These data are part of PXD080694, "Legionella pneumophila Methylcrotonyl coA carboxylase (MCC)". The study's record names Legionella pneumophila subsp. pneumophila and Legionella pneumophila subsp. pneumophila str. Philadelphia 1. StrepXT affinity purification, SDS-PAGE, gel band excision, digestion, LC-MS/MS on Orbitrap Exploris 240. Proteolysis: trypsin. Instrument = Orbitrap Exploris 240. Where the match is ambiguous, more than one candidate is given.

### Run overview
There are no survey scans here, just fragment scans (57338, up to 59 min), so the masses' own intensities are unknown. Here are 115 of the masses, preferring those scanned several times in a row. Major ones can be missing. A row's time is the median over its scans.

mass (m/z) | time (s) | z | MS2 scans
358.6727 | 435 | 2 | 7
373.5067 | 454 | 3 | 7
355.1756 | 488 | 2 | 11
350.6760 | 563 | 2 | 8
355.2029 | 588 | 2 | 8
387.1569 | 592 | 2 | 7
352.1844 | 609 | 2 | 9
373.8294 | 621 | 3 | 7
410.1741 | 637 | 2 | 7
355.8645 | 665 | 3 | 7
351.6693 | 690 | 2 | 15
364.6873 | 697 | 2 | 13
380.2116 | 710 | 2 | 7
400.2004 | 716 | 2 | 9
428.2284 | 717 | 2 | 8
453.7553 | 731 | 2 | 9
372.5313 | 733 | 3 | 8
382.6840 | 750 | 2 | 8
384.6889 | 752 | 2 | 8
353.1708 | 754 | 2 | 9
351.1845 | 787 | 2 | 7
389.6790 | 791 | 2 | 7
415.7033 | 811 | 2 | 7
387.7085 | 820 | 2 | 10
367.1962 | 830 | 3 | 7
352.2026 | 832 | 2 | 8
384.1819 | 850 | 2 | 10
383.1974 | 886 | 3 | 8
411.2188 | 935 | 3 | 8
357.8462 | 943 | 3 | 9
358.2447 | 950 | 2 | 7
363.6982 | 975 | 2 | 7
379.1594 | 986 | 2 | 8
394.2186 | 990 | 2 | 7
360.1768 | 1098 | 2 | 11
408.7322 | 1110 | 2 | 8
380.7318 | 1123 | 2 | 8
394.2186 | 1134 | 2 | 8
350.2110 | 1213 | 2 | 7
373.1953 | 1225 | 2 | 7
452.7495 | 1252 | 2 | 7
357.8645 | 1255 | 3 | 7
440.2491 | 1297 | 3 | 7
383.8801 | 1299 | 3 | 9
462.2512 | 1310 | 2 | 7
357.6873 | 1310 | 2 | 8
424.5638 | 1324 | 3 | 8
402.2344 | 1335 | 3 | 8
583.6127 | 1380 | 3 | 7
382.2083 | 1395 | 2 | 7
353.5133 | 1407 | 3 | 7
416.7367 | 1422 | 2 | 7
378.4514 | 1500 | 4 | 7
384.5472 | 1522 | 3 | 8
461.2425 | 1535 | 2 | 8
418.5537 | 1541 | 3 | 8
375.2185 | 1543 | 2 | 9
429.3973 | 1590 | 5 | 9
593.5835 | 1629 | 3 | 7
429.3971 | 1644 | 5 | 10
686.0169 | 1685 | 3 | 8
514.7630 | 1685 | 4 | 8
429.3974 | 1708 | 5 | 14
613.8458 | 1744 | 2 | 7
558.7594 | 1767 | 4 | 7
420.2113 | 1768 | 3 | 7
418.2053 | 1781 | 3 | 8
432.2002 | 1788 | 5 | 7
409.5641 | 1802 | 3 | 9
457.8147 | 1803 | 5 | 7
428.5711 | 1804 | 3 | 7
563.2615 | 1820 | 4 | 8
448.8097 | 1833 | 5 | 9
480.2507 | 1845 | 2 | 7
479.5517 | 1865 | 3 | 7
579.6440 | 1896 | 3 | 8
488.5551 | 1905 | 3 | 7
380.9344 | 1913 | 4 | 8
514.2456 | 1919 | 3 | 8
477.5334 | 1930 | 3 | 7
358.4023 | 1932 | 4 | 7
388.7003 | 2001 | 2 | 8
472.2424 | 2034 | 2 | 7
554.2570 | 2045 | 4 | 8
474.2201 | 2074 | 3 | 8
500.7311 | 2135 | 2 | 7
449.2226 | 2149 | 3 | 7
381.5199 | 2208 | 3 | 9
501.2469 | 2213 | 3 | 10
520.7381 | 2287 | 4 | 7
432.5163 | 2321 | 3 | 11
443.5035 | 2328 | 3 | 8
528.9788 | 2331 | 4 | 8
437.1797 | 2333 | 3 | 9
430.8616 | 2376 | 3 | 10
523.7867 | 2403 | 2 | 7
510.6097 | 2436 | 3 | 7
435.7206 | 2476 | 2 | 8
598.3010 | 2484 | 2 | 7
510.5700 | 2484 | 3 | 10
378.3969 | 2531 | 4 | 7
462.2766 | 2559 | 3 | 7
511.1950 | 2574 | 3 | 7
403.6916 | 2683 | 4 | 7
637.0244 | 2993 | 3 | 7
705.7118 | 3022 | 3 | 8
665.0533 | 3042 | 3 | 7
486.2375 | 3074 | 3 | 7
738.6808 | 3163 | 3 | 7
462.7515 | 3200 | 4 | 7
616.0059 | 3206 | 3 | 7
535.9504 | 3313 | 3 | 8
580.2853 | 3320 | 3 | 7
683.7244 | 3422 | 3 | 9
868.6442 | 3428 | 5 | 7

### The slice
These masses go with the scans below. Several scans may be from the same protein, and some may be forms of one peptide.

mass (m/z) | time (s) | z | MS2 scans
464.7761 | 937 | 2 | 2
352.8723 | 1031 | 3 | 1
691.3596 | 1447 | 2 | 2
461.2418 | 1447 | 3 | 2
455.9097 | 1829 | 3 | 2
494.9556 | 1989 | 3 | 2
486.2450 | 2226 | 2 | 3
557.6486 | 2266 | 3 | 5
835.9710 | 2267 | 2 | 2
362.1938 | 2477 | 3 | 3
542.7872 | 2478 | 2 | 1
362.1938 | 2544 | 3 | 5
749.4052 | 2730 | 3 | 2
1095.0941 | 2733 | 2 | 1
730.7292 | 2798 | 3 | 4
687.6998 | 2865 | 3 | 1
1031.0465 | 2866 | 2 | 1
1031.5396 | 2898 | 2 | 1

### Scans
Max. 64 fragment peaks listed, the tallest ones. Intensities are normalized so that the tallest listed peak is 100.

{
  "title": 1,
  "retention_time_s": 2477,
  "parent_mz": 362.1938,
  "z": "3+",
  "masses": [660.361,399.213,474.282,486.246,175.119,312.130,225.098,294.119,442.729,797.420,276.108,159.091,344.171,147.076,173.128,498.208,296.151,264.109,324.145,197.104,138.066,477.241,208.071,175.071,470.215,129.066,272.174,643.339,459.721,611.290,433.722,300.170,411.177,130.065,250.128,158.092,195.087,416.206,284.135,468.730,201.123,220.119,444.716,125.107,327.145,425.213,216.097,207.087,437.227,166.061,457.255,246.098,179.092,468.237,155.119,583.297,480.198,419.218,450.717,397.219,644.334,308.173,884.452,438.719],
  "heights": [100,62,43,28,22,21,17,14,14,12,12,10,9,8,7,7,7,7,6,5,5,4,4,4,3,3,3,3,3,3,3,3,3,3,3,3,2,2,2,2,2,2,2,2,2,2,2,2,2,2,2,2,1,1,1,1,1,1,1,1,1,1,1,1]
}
Fragment assignments: int(SS-CO) at 147.076, y1-NH3 at 158.092, W immonium at 159.091, a2 at 173.128, int(SS) at 175.071, y1 at 175.119, int(SH-CO) at 197.104, b2 at 201.123, int(SH-H2O) at 207.087, int(SH) at 225.098, int(WI-CO) at 272.174, int(SSH-H2O) at 294.119, int(HW-CO) at 296.151, int(WI) at 300.170, int(SSH) at 312.130, int(HW) at 324.145, y2-NH3 at 344.171, a4 at 397.219, y5(2+) at 399.213, int(SHW) at 411.177, b4 at 425.213, y6-H2O(2+) at 433.722, int(HWI) at 437.227, y6(2+) at 442.729, y3-NH3 at 457.255, y3 at 474.282, y7-H2O(2+) at 477.241, y7(2+) at 486.246, int(SSHW) at 498.208, a5 at 583.297, b5 at 611.290, y4-NH3 at 643.339, y4 at 660.361, y5 at 797.420, y6 at 884.452
Top hit: LSSHWIWR (prob. 99%)

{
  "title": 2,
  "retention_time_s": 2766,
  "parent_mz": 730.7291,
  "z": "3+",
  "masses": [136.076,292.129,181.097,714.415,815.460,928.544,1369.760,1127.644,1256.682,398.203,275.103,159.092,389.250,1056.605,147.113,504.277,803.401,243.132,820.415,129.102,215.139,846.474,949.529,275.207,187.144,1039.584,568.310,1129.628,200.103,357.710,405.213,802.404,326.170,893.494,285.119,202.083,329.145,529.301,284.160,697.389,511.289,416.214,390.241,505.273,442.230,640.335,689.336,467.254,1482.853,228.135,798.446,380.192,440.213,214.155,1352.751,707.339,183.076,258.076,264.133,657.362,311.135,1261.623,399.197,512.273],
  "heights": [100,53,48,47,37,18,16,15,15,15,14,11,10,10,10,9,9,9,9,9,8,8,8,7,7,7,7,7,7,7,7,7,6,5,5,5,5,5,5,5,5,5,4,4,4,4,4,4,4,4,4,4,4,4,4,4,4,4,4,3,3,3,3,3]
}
Fragment assignments: y1-H2O at 129.102, Y immonium at 136.076, y1 at 147.113, int(TI-CO) at 187.144, int(AQ) at 200.103, int(NS) at 202.083, int(TI) at 215.139, int(LN) at 228.135, int(IE) at 243.132, a2 at 264.133, b2-NH3 at 275.103, y2 at 275.207, b2 at 292.129, int(EAQ-H2O) at 311.135, int(PID) at 326.170, int(EAQ) at 329.145, y6(2+) at 357.710, y3 at 389.250, b3 at 405.213, int(LNST) at 416.214, int(PIDN) at 440.213, int(IEAQ) at 442.230, y4 at 504.277, int(PIDNK) at 568.310, y6-NH3 at 697.389, b6 at 707.339, y6 at 714.415, b7-H2O at 802.404, b7-NH3 at 803.401, y7 at 815.460, b7 at 820.415, y8 at 928.544, y17(2+) at 949.529, y9-NH3 at 1039.584, y9 at 1056.605, y10 at 1127.644, y11 at 1256.682, y12-NH3 at 1352.751, y12 at 1369.760, y13 at 1482.853
Top hit: YQLNSTIIEAQITPIDNKK isolated at M+1 (prob. 99%)

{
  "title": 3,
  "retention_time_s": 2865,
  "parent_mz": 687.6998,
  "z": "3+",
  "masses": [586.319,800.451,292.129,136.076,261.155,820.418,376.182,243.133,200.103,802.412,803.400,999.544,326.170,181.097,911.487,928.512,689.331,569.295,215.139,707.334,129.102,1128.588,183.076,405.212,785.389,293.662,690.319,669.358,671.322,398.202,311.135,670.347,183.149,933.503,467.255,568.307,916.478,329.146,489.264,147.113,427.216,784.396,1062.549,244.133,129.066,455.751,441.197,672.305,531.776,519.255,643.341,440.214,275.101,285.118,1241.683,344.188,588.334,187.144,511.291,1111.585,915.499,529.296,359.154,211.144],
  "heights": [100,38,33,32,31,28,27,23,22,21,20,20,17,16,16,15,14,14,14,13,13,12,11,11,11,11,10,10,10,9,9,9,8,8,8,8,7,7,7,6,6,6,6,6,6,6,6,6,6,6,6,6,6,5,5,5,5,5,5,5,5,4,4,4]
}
Fragment assignments: y1-H2O at 129.102, Y immonium at 136.076, y1 at 147.113, int(PI-CO) at 183.149, int(TI-CO) at 187.144, int(AQ) at 200.103, int(PI) at 211.144, int(TI) at 215.139, int(IE) at 243.133, y2 at 261.155, b2-NH3 at 275.101, b2 at 292.129, y5(2+) at 293.662, int(EAQ-H2O) at 311.135, int(PID) at 326.170, int(EAQ) at 329.146, y6(2+) at 344.188, y3-NH3 at 359.154, y3 at 376.182, b3 at 405.212, int(TPID) at 427.216, int(PIDN) at 440.214, y8-H2O(2+) at 455.751, y4 at 489.264, b4 at 519.255, y5-H2O at 568.307, y5-NH3 at 569.295, y5 at 586.319, y6-H2O at 669.358, b6-H2O at 689.331, b6 at 707.334, y7 at 800.451, b7-H2O at 802.412, b7-NH3 at 803.400, b7 at 820.418, y8-NH3 at 911.487, b8-H2O at 915.499, b8-NH3 at 916.478, y8 at 928.512, b8 at 933.503, y9 at 999.544, b9 at 1062.549, y10 at 1128.588, y11 at 1241.683
Top hit: YQLNSTIIEAQITPIDNK (prob. 99%)

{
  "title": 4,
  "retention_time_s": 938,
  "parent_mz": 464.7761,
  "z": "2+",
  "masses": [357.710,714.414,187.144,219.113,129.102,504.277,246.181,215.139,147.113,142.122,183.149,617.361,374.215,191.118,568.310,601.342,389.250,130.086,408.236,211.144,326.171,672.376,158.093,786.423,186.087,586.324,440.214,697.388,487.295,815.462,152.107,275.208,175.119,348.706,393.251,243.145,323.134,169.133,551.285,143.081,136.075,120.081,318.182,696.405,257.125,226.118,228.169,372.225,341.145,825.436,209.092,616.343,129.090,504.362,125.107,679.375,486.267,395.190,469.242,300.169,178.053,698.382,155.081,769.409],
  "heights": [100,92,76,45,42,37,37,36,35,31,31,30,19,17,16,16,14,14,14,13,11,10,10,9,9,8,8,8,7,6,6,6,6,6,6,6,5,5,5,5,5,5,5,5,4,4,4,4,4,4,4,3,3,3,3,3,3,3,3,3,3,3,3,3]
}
Fragment assignments: y1-H2O at 129.102, y1-NH3 at 130.086, y1 at 147.113, int(PI-CO) at 183.149, a2 at 187.144, int(PI) at 211.144, b2 at 215.139, int(NK) at 243.145, y2 at 275.208, int(PID) at 326.171, y6-H2O(2+) at 348.706, y6(2+) at 357.710, y3-NH3 at 372.225, y3 at 389.250, y7(2+) at 408.236, int(PIDN) at 440.214, y4-H2O at 486.267, y4 at 504.277, int(PIDNK) at 568.310, y5 at 617.361, y6-H2O at 696.405, y6-NH3 at 697.388, y6 at 714.414, y7 at 815.462
Top hit: ITPIDNKK (prob. 99%)

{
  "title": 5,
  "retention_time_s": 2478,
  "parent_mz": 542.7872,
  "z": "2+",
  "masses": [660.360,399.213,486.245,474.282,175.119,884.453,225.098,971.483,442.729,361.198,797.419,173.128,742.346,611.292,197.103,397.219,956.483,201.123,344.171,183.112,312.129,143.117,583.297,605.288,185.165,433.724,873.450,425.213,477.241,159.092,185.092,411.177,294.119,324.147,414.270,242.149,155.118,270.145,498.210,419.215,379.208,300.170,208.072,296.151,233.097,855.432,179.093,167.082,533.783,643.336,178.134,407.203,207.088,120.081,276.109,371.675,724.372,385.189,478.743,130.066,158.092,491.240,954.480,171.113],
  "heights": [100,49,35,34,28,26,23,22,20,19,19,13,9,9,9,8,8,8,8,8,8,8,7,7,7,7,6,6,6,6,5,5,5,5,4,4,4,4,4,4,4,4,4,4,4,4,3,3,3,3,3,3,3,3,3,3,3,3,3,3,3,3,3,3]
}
Same neutral mass as scan 1, at another charge and at about the same time. The peaks in common include scan 1's y1, y3, y4, y5, y5(2+), y6, y6(2+) and y7(2+).
Fragment assignments: y1-NH3 at 158.092, W immonium at 159.092, a2 at 173.128, y1 at 175.119, b2-H2O at 183.112, int(SH-CO) at 197.103, b2 at 201.123, int(SH-H2O) at 207.088, int(SH) at 225.098, b3-H2O at 270.145, int(SSH-H2O) at 294.119, int(HW-CO) at 296.151, int(WI) at 300.170, int(SSH) at 312.129, int(HW) at 324.147, y2-NH3 at 344.171, y2 at 361.198, a4 at 397.219, y5(2+) at 399.213, b4-H2O at 407.203, int(SHW) at 411.177, b4 at 425.213, y6-H2O(2+) at 433.724, y6(2+) at 442.729, y3 at 474.282, y7-H2O(2+) at 477.241, y7(2+) at 486.245, int(SSHW) at 498.210, precursor-H2O(2+) at 533.783, a5 at 583.297, b5 at 611.292, y4-NH3 at 643.336, y4 at 660.360, b6 at 724.372, y5 at 797.419, y6 at 884.453, y7 at 971.483
Top hit: LSSHWIWR (prob. 99%)

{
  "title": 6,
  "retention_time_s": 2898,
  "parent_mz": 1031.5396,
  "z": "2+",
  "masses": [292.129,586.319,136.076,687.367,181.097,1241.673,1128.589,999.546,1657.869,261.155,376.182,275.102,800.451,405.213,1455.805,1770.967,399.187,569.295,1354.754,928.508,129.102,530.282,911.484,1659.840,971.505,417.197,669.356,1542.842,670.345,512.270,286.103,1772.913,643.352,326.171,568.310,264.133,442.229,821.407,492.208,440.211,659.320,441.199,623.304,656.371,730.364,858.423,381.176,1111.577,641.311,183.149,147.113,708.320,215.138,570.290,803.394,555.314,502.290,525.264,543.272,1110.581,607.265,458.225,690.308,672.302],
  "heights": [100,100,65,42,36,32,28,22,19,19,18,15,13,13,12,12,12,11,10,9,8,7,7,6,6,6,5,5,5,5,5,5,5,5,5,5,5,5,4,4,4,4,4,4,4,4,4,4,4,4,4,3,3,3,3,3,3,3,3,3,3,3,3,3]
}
Relative to scan 3, this peptide measures about 0.99 Da heavier. Shared peaks include scan 3's y2, y3, y5, y7, y8, y9, y10 and y11. Shifted by that mass: that scan's b6 to 708.320, b7 to 821.407.
Fragment assignments: y1-H2O at 129.102, Y immonium at 136.076, y1 at 147.113, int(TI) at 215.138, y2 at 261.155, a2 at 264.133, b2-NH3 at 275.102, b2 at 292.129, int(PID) at 326.171, y3 at 376.182, b3 at 405.213, int(LN(+0.98)ST) at 417.197, int(PIDN) at 440.211, int(IEAQ) at 442.229, y5-H2O at 568.310, y5-NH3 at 569.295, y5 at 586.319, y6-H2O at 669.356, y6-NH3 at 670.345, y6 at 687.367, b6-H2O at 690.308, b6 at 708.320, y7 at 800.451, b7-H2O at 803.394, b7 at 821.407, y8-NH3 at 911.484, y8 at 928.508, y9 at 999.546, y10-H2O at 1110.581, y10-H2O iso1 at 1111.577, y10 at 1128.589, y11 at 1241.673, y12 at 1354.754, y13 at 1455.805, y14 at 1542.842, y15 at 1657.869
Top hit: YQLN(+0.98)STIIEAQITPIDNK (prob. 99%)

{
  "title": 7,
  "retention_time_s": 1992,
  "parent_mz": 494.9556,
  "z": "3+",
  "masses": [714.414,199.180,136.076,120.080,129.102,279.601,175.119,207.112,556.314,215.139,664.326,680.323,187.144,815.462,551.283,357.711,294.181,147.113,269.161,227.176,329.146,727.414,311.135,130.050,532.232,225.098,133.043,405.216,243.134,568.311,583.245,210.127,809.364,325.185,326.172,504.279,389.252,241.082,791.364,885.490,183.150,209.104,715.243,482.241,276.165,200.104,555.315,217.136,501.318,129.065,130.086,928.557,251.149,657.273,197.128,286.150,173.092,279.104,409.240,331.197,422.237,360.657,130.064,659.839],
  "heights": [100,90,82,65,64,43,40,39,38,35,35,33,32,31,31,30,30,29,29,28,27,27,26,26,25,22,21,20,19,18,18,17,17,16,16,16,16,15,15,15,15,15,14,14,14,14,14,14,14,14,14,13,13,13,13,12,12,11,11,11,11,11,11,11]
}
Relative to scan 4, the neutral mass is about 554.31 Da heavier. Recurring here: scan 4's y1, y3, y4, y6, y6(2+) and y7.
Fragment assignments: y1-H2O at 129.102, y1-NH3 at 130.086, y1 at 147.113, a2 at 199.180, b2 at 227.176, int(EAQ-H2O) at 311.135, int(PID) at 326.172, int(EAQ) at 329.146, y6(2+) at 357.711, y3 at 389.252, b4-H2O at 409.240, y4 at 504.279, b5 at 555.315, int(PIDNK) at 568.311, y6 at 714.414, y7 at 815.462, y8 at 928.557
Top hit: IIEAQITPIDNKK (prob. 99%)

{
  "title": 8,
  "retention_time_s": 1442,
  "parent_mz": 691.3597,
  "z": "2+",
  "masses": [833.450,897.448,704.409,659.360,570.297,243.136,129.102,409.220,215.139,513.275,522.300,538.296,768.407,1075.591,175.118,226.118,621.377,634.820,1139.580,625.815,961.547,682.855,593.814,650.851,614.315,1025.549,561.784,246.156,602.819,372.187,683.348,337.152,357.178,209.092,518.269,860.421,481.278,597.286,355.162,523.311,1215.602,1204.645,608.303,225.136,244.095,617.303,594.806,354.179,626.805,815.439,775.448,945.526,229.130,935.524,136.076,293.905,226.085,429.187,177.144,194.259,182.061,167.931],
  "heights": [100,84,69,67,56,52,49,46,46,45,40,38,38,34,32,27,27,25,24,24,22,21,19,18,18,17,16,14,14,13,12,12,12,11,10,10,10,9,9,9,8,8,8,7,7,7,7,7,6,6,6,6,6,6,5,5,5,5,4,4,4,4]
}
Fragment assignments: Y immonium at 136.076, y1 at 175.118, a2 at 215.139, y2-NH3 at 229.130, b2 at 243.136, int(EN) at 244.095, y2 at 246.156, int(ENK-H2O) at 354.179, b3 at 357.178, int(ENK) at 372.187, y3 at 409.220, y8-CH4SO(2+) at 481.278, y8(2+) at 513.275, y4 at 522.300, y9-CH4SO(2+) at 538.296, y9-NH3(2+) at 561.784, y9(2+) at 570.297, b5-NH3 at 597.286, y10-CH4SO(2+) at 602.819, b5 at 614.315, y5 at 621.377, y10-H2O(2+) at 625.815, y10(2+) at 634.820, precursor-CH4SO(2+) at 659.360, precursor-NH3(2+) at 682.855, y6-CH4SO at 704.409, y6 at 768.407, y7-CH4SO at 833.450, b7 at 860.421, y7 at 897.448, y8-CH4SO at 961.547, y8 at 1025.549, y9-CH4SO at 1075.591, y9 at 1139.580
Top hit: IENKEM(+15.99)VIYAR (prob. 99%)

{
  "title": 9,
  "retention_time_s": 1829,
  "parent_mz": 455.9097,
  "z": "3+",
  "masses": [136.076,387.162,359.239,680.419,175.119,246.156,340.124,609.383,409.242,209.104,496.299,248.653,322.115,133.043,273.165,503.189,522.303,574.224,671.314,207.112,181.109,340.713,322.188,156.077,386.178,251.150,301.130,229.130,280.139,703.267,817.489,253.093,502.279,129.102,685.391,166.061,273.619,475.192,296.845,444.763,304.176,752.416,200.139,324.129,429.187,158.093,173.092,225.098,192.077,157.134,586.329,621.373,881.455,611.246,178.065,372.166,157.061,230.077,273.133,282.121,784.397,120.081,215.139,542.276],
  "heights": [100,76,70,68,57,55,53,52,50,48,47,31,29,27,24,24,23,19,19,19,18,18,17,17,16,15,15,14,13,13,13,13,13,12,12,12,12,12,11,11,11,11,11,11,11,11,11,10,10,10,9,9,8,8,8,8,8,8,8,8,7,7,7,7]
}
Against scan 8, this peptide measures about 16.00 Da lighter. The peaks in common include that scan's y1, y2, y4 and y5. Shifted by that mass: that scan's y6 to 752.416, y7 to 881.455.
Fragment assignments: Y immonium at 136.076, y1-NH3 at 158.093, y1 at 175.119, a2 at 215.139, y2-NH3 at 229.130, y2 at 246.156, y4 at 522.303, y5 at 621.373, y6 at 752.416, y7 at 881.455
Top hit: IENKEMVIYAR (prob. 95%)

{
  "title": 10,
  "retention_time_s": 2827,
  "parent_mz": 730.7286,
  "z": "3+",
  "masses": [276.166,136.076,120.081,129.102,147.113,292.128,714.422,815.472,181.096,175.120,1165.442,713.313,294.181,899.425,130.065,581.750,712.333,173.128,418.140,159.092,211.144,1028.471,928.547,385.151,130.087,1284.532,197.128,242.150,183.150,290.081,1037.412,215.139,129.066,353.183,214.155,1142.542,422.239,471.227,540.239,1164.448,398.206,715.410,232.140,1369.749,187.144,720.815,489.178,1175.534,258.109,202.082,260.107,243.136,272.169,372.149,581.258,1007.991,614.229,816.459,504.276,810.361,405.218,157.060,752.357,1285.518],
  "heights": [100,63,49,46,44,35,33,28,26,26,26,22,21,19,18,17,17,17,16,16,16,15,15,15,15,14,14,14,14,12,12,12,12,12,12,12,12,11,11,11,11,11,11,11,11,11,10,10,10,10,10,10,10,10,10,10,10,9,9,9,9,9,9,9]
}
Relative to scan 6, this peptide measures about 128.10 Da heavier. The peaks in common include that scan's b2, b3 and y1. Shifted by that mass: that scan's y3 to 504.276 (y4 here), y5 to 714.422 (y6 here), y6 to 815.472 (y7 here), y7 to 928.547 (y8 here), y11 to 1369.749 (y12 here).
Fragment assignments: y1-H2O at 129.102, y1-NH3 at 130.087, Y immonium at 136.076, y1 at 147.113, b2 at 292.128, b3 at 405.218, y4 at 504.276, y6 at 714.422, y7 at 815.472, y8 at 928.547, y12 at 1369.749
Top hit: YQLN(+0.98)STIIEAQITPIDNKK (prob. 50%); or YQLNSTIIEAQITPIDNKK isolated at M+1 (prob. 30%)
The 1 Da shift has two readings: isotope or deamidation.

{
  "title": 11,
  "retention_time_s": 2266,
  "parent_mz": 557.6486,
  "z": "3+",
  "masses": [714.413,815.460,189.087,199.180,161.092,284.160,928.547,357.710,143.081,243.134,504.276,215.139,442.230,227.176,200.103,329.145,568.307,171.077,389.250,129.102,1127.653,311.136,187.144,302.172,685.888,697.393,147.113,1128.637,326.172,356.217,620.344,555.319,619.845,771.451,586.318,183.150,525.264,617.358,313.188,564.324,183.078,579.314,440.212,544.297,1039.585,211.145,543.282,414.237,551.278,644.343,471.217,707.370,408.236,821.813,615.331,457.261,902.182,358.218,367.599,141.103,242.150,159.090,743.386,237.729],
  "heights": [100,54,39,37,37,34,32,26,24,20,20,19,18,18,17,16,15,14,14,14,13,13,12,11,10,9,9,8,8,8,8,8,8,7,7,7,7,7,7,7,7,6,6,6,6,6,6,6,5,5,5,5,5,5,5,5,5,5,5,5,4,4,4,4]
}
Compared with scan 7, the neutral mass is about 188.08 Da heavier. The peaks in common include scan 7's y1, y3, y4, y6, y6(2+), y7 and y8. Shifted by that mass: scan 7's b5 to 743.386 (b7 here).
Fragment assignments: y1-H2O at 129.102, y1 at 147.113, a2 at 161.092, b2-H2O at 171.077, int(PI-CO) at 183.150, int(TI-CO) at 187.144, b2 at 189.087, int(II-CO) at 199.180, int(AQ) at 200.103, int(PI) at 211.145, int(TI) at 215.139, int(II) at 227.176, int(QI) at 242.150, int(IE) at 243.134, b3-H2O at 284.160, b3 at 302.172, int(EAQ-H2O) at 311.136, int(AQI) at 313.188, int(PID) at 326.172, int(EAQ) at 329.145, int(IIE) at 356.217, y6(2+) at 357.710, y3 at 389.250, y7(2+) at 408.236, int(PIDN) at 440.212, int(IEAQ) at 442.230, y12(3+) at 457.261, y4 at 504.276, b5 at 544.297, y10-H2O(2+) at 555.319, y10(2+) at 564.324, int(PIDNK) at 568.307, b6 at 615.331, y5 at 617.358, y11-H2O(2+) at 619.845, y11-H2O(2+) iso1 at 620.344, y6-NH3 at 697.393, y6 at 714.413, b7 at 743.386, y7 at 815.460, y8 at 928.547, y9-NH3 at 1039.585
Top hit: STIIEAQITPIDNKK (prob. 99%)

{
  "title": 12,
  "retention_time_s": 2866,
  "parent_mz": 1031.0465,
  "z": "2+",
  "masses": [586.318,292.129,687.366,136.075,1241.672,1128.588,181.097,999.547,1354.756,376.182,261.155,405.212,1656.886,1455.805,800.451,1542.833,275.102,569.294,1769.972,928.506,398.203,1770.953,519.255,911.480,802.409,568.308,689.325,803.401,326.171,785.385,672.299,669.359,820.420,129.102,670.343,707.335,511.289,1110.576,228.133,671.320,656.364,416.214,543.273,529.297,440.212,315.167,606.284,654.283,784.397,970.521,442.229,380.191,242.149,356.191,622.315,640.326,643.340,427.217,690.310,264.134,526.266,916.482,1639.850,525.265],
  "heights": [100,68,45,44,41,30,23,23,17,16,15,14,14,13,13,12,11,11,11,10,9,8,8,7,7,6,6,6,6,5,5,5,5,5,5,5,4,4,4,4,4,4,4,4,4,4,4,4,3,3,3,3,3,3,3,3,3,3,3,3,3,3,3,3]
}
Same neutral mass as scan 3, in a different charge state and at about the same time. The peaks in common include scan 3's y2, y3, y5, y7, y8, y9, y10 and y11.
Fragment assignments: y1-H2O at 129.102, Y immonium at 136.075, int(LN) at 228.133, int(QL) at 242.149, y2 at 261.155, a2 at 264.134, b2-NH3 at 275.102, b2 at 292.129, int(LNS) at 315.167, int(PID) at 326.171, int(QLN) at 356.191, y3 at 376.182, b3 at 405.212, int(LNST) at 416.214, int(TPID) at 427.217, int(PIDN) at 440.212, int(IEAQ) at 442.229, b4 at 519.255, y5-H2O at 568.308, y5-NH3 at 569.294, y5 at 586.318, b5 at 606.284, y6-H2O at 669.359, y6-NH3 at 670.343, y6 at 687.366, b6-H2O at 689.325, b6-NH3 at 690.310, b6 at 707.335, y7 at 800.451, b7-H2O at 802.409, b7 at 820.420, y8-NH3 at 911.480, b8-NH3 at 916.482, y8 at 928.506, y9 at 999.547, y10-H2O at 1110.576, y10 at 1128.588, y11 at 1241.672, y12 at 1354.756, y13 at 1455.805, y14 at 1542.833, y15-NH3 at 1639.850, y15 at 1656.886, y16 at 1769.972
Top hit: YQLNSTIIEAQITPIDNK (prob. 99%)

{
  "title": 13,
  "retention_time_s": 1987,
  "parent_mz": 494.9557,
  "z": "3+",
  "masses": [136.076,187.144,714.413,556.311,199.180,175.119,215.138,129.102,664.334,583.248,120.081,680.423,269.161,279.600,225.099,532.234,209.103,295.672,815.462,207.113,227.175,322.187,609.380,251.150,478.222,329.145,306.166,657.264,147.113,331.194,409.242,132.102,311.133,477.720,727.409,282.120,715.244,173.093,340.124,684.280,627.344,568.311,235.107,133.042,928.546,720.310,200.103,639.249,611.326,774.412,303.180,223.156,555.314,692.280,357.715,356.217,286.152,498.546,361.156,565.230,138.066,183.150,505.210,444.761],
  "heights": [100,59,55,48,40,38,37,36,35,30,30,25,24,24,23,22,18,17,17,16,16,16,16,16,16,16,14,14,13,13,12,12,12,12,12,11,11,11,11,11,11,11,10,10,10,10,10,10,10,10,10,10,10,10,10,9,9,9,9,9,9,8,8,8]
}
Same precursor as scan 7 and at about the same time. Shared peaks include that scan's b2, b5, y1, y6, y7 and y8.
Fragment assignments: y1-H2O at 129.102, y1 at 147.113, a2 at 199.180, b2 at 227.175, b3 at 356.217, b4-H2O at 409.242, b5 at 555.314, y6 at 714.413, y7 at 815.462, y8 at 928.546
Top hit: IIEAQITPIDNKK (prob. 90%)

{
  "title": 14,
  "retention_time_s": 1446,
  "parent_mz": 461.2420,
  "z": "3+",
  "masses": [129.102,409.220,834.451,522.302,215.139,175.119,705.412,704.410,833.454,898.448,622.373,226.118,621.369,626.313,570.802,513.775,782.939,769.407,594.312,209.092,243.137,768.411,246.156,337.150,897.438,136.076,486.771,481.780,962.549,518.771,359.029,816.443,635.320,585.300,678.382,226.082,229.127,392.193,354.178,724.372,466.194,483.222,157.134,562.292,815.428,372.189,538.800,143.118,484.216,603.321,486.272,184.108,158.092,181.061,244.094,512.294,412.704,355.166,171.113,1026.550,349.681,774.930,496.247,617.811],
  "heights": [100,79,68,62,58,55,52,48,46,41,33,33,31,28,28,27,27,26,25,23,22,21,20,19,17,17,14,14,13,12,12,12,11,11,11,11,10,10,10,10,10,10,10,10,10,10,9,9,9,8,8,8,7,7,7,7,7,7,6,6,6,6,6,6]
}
The same neutral mass as scan 8, in a different charge state and at about the same time. Recurring here: that scan's b2, y1, y2, y3, y4, y5, y6 and y7.
Fragment assignments: Y immonium at 136.076, y1-NH3 at 158.092, y1 at 175.119, a2 at 215.139, y2-NH3 at 229.127, b2 at 243.137, y2 at 246.156, int(ENK-H2O) at 354.178, int(ENK) at 372.189, y3-NH3 at 392.193, y3 at 409.220, y4 at 522.302, y5 at 621.369, y10-NH3(2+) at 626.313, y6-CH4SO at 704.410, y6 at 768.411, y7-CH4SO at 833.454, y7 at 897.438
Top hit: IENKEM(+15.99)VIYAR (prob. 99%)

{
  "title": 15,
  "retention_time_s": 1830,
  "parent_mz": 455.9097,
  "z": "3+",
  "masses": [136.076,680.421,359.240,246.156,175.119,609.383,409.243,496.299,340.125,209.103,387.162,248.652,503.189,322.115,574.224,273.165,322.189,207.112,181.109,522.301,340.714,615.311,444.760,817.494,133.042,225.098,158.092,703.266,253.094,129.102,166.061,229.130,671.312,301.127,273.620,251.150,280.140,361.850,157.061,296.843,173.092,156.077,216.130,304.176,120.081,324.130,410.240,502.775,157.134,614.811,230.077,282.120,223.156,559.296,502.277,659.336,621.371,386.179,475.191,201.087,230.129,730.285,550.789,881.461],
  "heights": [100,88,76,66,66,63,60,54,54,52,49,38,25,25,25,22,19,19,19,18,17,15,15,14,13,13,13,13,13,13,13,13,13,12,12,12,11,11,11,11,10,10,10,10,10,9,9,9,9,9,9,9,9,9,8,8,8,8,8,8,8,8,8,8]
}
Same precursor as scan 9 and at about the same time. Shared peaks include scan 9's y1, y2, y4, y5 and y7.
Fragment assignments: Y immonium at 136.076, y1-NH3 at 158.092, y1 at 175.119, y2-NH3 at 229.130, y2 at 246.156, y4 at 522.301, y5 at 621.371, y7 at 881.461
Top hit: IENKEMVIYAR (prob. 95%)

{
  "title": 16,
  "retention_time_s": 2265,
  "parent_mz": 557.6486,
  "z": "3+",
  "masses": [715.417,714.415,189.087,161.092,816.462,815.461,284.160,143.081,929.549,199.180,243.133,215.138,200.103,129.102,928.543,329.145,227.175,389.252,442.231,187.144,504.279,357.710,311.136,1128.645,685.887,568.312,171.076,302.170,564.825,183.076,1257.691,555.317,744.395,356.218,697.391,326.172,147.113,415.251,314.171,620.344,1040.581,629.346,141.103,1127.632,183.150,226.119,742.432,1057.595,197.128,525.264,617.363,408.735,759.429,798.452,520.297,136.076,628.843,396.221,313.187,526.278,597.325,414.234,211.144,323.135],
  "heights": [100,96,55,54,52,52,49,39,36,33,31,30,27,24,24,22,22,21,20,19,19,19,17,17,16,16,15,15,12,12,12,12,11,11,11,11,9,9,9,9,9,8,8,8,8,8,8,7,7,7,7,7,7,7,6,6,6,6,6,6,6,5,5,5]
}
Same precursor as scan 11 and at about the same time. The peaks in common include that scan's y1, y3, y4, y5, y6, y6(2+), y7 and y8.
Fragment assignments: y1-H2O at 129.102, y1 at 147.113, a2 at 161.092, b2-H2O at 171.076, int(PI-CO) at 183.150, int(TI-CO) at 187.144, b2 at 189.087, int(TI-H2O) at 197.128, int(II-CO) at 199.180, int(AQ) at 200.103, int(PI) at 211.144, int(TI) at 215.138, int(II) at 227.175, int(IE) at 243.133, b3-H2O at 284.160, b3 at 302.170, int(EAQ-H2O) at 311.136, int(AQI) at 313.187, int(IEA) at 314.171, int(PID) at 326.172, int(EAQ) at 329.145, int(IIE) at 356.218, y6(2+) at 357.710, y3 at 389.252, int(AQIT) at 414.234, b4 at 415.251, int(IEAQ) at 442.231, y4 at 504.279, y9-NH3(2+) at 520.297, b5-H2O at 526.278, y10-H2O(2+) at 555.317, int(PIDNK) at 568.312, b6-H2O at 597.325, y5 at 617.363, y11(2+) at 628.843, y11(2+) iso1 at 629.346, y6-NH3 at 697.391, y6 at 714.415, y7 at 815.461, y7 iso1 at 816.462, y8 at 928.543, y10 at 1127.632
Top hit: STIIEAQITPIDNKK (prob. 99%)

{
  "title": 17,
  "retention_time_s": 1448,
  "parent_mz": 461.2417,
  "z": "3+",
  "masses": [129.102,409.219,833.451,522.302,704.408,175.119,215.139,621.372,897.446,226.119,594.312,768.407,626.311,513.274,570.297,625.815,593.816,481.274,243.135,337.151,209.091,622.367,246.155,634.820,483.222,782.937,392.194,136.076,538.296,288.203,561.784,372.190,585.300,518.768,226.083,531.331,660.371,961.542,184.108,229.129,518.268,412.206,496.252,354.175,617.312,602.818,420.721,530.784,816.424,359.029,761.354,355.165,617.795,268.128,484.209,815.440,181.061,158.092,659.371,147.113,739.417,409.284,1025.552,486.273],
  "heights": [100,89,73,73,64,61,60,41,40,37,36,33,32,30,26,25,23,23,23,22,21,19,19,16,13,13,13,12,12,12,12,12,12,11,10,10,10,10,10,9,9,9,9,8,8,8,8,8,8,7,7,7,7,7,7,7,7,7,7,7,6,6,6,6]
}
Same precursor as scan 14 and at about the same time. Recurring here: scan 14's b2, y1, y2, y3, y4, y5, y6 and y7.
Fragment assignments: Y immonium at 136.076, y1-NH3 at 158.092, y1 at 175.119, a2 at 215.139, y2-NH3 at 229.129, b2 at 243.135, y2 at 246.155, int(ENK-H2O) at 354.175, int(ENK) at 372.190, y3-NH3 at 392.194, y3 at 409.219, y8-CH4SO(2+) at 481.274, y8(2+) at 513.274, y4 at 522.302, y9-CH4SO(2+) at 538.296, y9-NH3(2+) at 561.784, y9(2+) at 570.297, y10-CH4SO(2+) at 602.818, y5 at 621.372, y10-H2O(2+) at 625.815, y10-NH3(2+) at 626.311, y10(2+) at 634.820, y6-CH4SO at 704.408, b6 at 761.354, y6 at 768.407, y7-CH4SO at 833.451, y7 at 897.446, y8-CH4SO at 961.542, y8 at 1025.552
Top hit: IENKEM(+15.99)VIYAR (prob. 99%)

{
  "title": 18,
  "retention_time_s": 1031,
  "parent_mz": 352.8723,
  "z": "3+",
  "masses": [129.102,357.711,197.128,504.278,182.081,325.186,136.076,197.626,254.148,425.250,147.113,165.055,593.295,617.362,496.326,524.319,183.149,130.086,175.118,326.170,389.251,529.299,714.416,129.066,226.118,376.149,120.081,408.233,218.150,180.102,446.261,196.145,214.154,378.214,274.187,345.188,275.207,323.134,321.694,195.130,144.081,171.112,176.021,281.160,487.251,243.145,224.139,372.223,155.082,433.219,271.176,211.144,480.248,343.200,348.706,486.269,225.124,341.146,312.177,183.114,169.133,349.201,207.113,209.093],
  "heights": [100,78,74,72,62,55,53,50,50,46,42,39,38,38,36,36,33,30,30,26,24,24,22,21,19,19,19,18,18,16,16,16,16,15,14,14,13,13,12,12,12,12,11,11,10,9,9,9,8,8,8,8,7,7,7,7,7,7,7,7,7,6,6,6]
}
Relative to scan 4, the neutral mass is about 128.06 Da heavier. Recurring here: scan 4's y1, y2, y3, y4, y5, y6, y6(2+) and y7(2+). Moved by the same mass: that scan's b2 to 343.200 (b3 here).
Fragment assignments: y1-H2O at 129.102, y1-NH3 at 130.086, y1 at 147.113, y3(2+) at 195.130, a2 at 214.154, b2-H2O at 224.139, b2-NH3 at 225.124, y2 at 275.207, b3-H2O at 325.186, b3-NH3 at 326.170, b3 at 343.200, y6-H2O(2+) at 348.706, y6-NH3(2+) at 349.201, y6(2+) at 357.711, y3-NH3 at 372.223, y3 at 389.251, y7(2+) at 408.233, y4-H2O at 486.269, y4-NH3 at 487.251, y4 at 504.278, y5 at 617.362, y6 at 714.416
Top hit: QITPIDNKK (prob. 99%)

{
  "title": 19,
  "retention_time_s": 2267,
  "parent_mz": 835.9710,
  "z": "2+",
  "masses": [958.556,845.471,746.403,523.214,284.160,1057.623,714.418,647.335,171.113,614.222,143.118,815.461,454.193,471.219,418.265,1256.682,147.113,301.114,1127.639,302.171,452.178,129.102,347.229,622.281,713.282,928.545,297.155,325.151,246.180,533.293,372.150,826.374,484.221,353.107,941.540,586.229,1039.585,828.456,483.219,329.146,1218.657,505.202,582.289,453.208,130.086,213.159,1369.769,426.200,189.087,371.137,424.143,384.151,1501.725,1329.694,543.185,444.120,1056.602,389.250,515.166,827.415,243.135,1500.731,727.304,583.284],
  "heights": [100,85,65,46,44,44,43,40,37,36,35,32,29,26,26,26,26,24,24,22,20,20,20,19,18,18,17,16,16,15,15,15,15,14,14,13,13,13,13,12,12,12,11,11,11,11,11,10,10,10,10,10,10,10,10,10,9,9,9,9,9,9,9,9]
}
Same neutral mass as scan 11, at another charge and at about the same time. Recurring here: scan 11's b2, b3, y1, y3, y6, y7 and y8.
Fragment assignments: y1-H2O at 129.102, y1-NH3 at 130.086, y1 at 147.113, b2 at 189.087, b3-H2O at 284.160, b3 at 302.171, int(EAQ) at 329.146, y3 at 389.250, y6 at 714.418, y7 at 815.461, y8 at 928.545, y9-NH3 at 1039.585, y9 at 1056.602, y10 at 1127.639, y11 at 1256.682, y12 at 1369.769
Top hit: STIIEAQITPIDNKK (prob. 99%)

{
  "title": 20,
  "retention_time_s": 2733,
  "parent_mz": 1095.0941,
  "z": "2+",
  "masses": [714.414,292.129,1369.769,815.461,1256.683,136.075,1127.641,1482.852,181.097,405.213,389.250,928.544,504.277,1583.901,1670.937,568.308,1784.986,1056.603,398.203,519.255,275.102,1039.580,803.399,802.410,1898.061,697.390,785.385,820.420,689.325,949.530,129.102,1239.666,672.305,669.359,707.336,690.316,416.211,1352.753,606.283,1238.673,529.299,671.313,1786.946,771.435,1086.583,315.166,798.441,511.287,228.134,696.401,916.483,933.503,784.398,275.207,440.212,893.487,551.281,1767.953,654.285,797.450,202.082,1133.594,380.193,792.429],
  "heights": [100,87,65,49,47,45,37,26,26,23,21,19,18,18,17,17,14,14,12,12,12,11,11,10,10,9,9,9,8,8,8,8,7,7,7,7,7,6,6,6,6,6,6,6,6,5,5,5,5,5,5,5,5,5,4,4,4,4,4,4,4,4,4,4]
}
Against scan 12, the neutral mass is about 128.10 Da heavier. The peaks in common include scan 12's b2, b3, b4, b5, b6 and b7. Moved by the same mass: scan 12's y2 to 389.250 (y3 here), y3 to 504.277 (y4 here), y5 to 714.414 (y6 here), y6 to 815.461 (y7 here), y7 to 928.544 (y8 here).
Fragment assignments: y1-H2O at 129.102, Y immonium at 136.075, int(NS) at 202.082, int(LN) at 228.134, b2-NH3 at 275.102, y2 at 275.207, b2 at 292.129, int(LNS) at 315.166, y3 at 389.250, b3 at 405.213, int(LNST) at 416.211, int(PIDN) at 440.212, y4 at 504.277, b4 at 519.255, int(PIDNK) at 568.308, b5 at 606.283, b6-H2O at 689.325, y6-H2O at 696.401, y6-NH3 at 697.390, b6 at 707.336, y6 at 714.414, a7 at 792.429, y7-H2O at 797.450, y7-NH3 at 798.441, b7-H2O at 802.410, b7-NH3 at 803.399, y7 at 815.461, b7 at 820.420, b8-NH3 at 916.483, y8 at 928.544, b8 at 933.503, y17(2+) at 949.530, y9-NH3 at 1039.580, y9 at 1056.603, precursor-NH3(2+) at 1086.583, y10 at 1127.641, y11-H2O at 1238.673, y11-NH3 at 1239.666, y11 at 1256.683, y12 at 1369.769, y13 at 1482.852, y14 at 1583.901, y15 at 1670.937, y16-NH3 at 1767.953, y16 at 1784.986, y17 at 1898.061
Top hit: YQLNSTIIEAQITPIDNKK (prob. 99%)

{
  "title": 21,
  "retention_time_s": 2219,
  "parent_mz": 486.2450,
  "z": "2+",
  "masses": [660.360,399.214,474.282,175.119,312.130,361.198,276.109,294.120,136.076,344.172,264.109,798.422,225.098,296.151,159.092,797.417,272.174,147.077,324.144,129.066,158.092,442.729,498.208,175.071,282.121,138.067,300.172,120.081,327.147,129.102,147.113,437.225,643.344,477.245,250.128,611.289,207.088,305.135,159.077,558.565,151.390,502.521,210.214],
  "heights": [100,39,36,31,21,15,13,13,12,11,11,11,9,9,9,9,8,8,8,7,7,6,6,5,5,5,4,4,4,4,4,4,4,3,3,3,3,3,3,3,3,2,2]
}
Relative to scan 1, the neutral mass is about 113.08 Da lighter. The peaks in common include scan 1's y1, y3, y4, y5, y5(2+) and y6(2+). Shifted by that mass: that scan's b4 to 312.130 (b3 here), b5 to 498.208 (b4 here).
Fragment assignments: a2 at 147.077, y1-NH3 at 158.092, W immonium at 159.092, b2 at 175.071, y1 at 175.119, int(SH-H2O) at 207.088, int(SH) at 225.098, int(WI-CO) at 272.174, b3-H2O at 294.120, int(HW-CO) at 296.151, int(WI) at 300.172, b3 at 312.130, int(HW) at 324.144, y2-NH3 at 344.172, y2 at 361.198, y5(2+) at 399.214, y6(2+) at 442.729, y3 at 474.282, precursor-H2O(2+) at 477.245, b4 at 498.208, b5 at 611.289, y4 at 660.360, y5 at 797.417
Top hit: SSHWIWR (prob. 99%)

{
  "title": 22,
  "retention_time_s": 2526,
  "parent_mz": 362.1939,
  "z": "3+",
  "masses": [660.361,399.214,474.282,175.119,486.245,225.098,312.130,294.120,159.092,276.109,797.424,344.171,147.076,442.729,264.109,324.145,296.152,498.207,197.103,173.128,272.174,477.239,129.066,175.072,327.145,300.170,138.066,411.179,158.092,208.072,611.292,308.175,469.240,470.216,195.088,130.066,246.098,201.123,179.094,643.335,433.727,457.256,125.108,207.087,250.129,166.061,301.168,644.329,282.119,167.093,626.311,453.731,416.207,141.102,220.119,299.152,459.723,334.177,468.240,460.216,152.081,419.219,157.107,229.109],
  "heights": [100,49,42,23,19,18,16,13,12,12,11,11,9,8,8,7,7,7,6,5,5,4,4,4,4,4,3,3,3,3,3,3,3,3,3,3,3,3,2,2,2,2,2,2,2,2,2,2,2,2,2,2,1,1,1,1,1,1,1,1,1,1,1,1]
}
The same neutral mass as scan 5, in a different charge state. Shared peaks include scan 5's b5, y1, y3, y4, y5, y5(2+), y6(2+) and y7(2+).
Fragment assignments: int(SS-CO) at 147.076, y1-H2O at 157.107, y1-NH3 at 158.092, W immonium at 159.092, a2 at 173.128, int(SS) at 175.072, y1 at 175.119, int(SH-CO) at 197.103, b2 at 201.123, int(SH-H2O) at 207.087, int(SH) at 225.098, int(WI-CO) at 272.174, int(SSH-H2O) at 294.120, int(HW-CO) at 296.152, int(WI) at 300.170, int(SSH) at 312.130, int(HW) at 324.145, y2-NH3 at 344.171, y5(2+) at 399.214, int(SHW) at 411.179, y6-H2O(2+) at 433.727, y6(2+) at 442.729, y3-NH3 at 457.256, y3 at 474.282, y7-H2O(2+) at 477.239, y7(2+) at 486.245, int(SSHW) at 498.207, b5 at 611.292, y4-NH3 at 643.335, y4 at 660.361, y5 at 797.424
Top hit: LSSHWIWR (prob. 99%)

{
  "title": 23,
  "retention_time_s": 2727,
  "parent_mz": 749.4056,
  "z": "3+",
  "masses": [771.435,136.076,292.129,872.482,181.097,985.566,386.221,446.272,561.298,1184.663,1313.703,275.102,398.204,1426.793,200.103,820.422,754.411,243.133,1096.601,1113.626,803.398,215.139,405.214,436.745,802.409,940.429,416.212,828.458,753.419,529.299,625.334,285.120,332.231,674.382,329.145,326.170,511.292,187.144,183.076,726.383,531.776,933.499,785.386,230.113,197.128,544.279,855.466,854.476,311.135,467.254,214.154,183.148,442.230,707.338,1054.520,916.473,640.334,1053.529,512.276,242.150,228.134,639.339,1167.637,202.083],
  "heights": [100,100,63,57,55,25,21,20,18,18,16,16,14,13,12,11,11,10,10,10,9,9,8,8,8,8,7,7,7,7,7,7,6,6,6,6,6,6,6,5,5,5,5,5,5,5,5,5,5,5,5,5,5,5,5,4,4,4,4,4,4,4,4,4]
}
Compared with scan 20, the neutral mass is about 57.02 Da heavier. Shared peaks include scan 20's b2, b3, b6, b7 and b8. Shifted by that mass: that scan's y2 to 332.231, y3 to 446.272, y4 to 561.298, y6 to 771.435, y7 to 872.482.
Fragment assignments: Y immonium at 136.076, int(TI-CO) at 187.144, int(TI-H2O) at 197.128, int(AQ) at 200.103, int(NS) at 202.083, int(QL-CO) at 214.154, int(TI) at 215.139, int(LN) at 228.134, int(QL) at 242.150, int(IE) at 243.133, b2-NH3 at 275.102, b2 at 292.129, int(EAQ-H2O) at 311.135, int(PID) at 326.170, int(EAQ) at 329.145, y2 at 332.231, y6(2+) at 386.221, b3 at 405.214, int(LNST) at 416.212, y7(2+) at 436.745, int(IEAQ) at 442.230, y3 at 446.272, y4 at 561.298, int(PIDNK(+57.02)) at 625.334, y5 at 674.382, b6 at 707.338, y6-H2O at 753.419, y6-NH3 at 754.411, y6 at 771.435, b7-H2O at 802.409, b7-NH3 at 803.398, b7 at 820.422, y7-H2O at 854.476, y7 at 872.482, b8-NH3 at 916.473, b8 at 933.499, y8 at 985.566, y9-NH3 at 1096.601, y9 at 1113.626, y10-NH3 at 1167.637, y10 at 1184.663, y11 at 1313.703, y12 at 1426.793
Top hit: YQLNSTIIEAQITPIDNK(+57.02)K (prob. 70%); or YQLNSTIIEAQITPIDNKK(+57.02) (prob. 5%)
Localization is not certain.

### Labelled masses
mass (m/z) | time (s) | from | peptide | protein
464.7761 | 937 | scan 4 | ITPIDNKK | Biotin carboxylase (Q5ZUG9)
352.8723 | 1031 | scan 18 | QITPIDNKK | Biotin carboxylase (Q5ZUG9)
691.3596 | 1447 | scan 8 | IENKEM(+15.99)VIYAR | Biotin carboxylase (Q5ZUG9)
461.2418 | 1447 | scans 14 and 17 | IENKEM(+15.99)VIYAR | Biotin carboxylase (Q5ZUG9)
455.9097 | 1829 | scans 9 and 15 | IENKEMVIYAR | Biotin carboxylase (Q5ZUG9)
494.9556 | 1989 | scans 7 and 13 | IIEAQITPIDNKK | Biotin carboxylase (Q5ZUG9)
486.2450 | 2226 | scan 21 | SSHWIWR | Biotin carboxylase (Q5ZUG9)
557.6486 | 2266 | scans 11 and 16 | STIIEAQITPIDNKK | Biotin carboxylase (Q5ZUG9)
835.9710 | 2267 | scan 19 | STIIEAQITPIDNKK | Biotin carboxylase (Q5ZUG9)
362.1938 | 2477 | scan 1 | LSSHWIWR | Biotin carboxylase (Q5ZUG9)
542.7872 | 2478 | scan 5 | LSSHWIWR | Biotin carboxylase (Q5ZUG9)
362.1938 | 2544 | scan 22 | LSSHWIWR | Biotin carboxylase (Q5ZUG9)
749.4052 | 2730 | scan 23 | YQLNSTIIEAQITPIDNK(+57.02)K (uncertain) | Biotin carboxylase (Q5ZUG9), if the peptide is right
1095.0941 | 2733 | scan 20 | YQLNSTIIEAQITPIDNKK | Biotin carboxylase (Q5ZUG9)
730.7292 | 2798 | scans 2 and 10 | YQLNSTIIEAQITPIDNKK isolated at M+1 | Biotin carboxylase (Q5ZUG9)
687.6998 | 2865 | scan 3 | YQLNSTIIEAQITPIDNK | Biotin carboxylase (Q5ZUG9)
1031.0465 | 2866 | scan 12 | YQLNSTIIEAQITPIDNK | Biotin carboxylase (Q5ZUG9)
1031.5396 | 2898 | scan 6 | YQLN(+0.98)STIIEAQITPIDNK | Biotin carboxylase (Q5ZUG9)

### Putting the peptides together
- Scans 1, 2, 3, 4, 5, 6, 7, 8, 9, 11, 12, 13, 14, 15, 16, 17, 18, 19, 20, 21 and 22: 9 peptides of Biotin carboxylase (lpg1829, Q5ZUG9). These scans cover residues 510-536 and 541-551 of its 677 residues. Scans 10 and 23 may belong here too.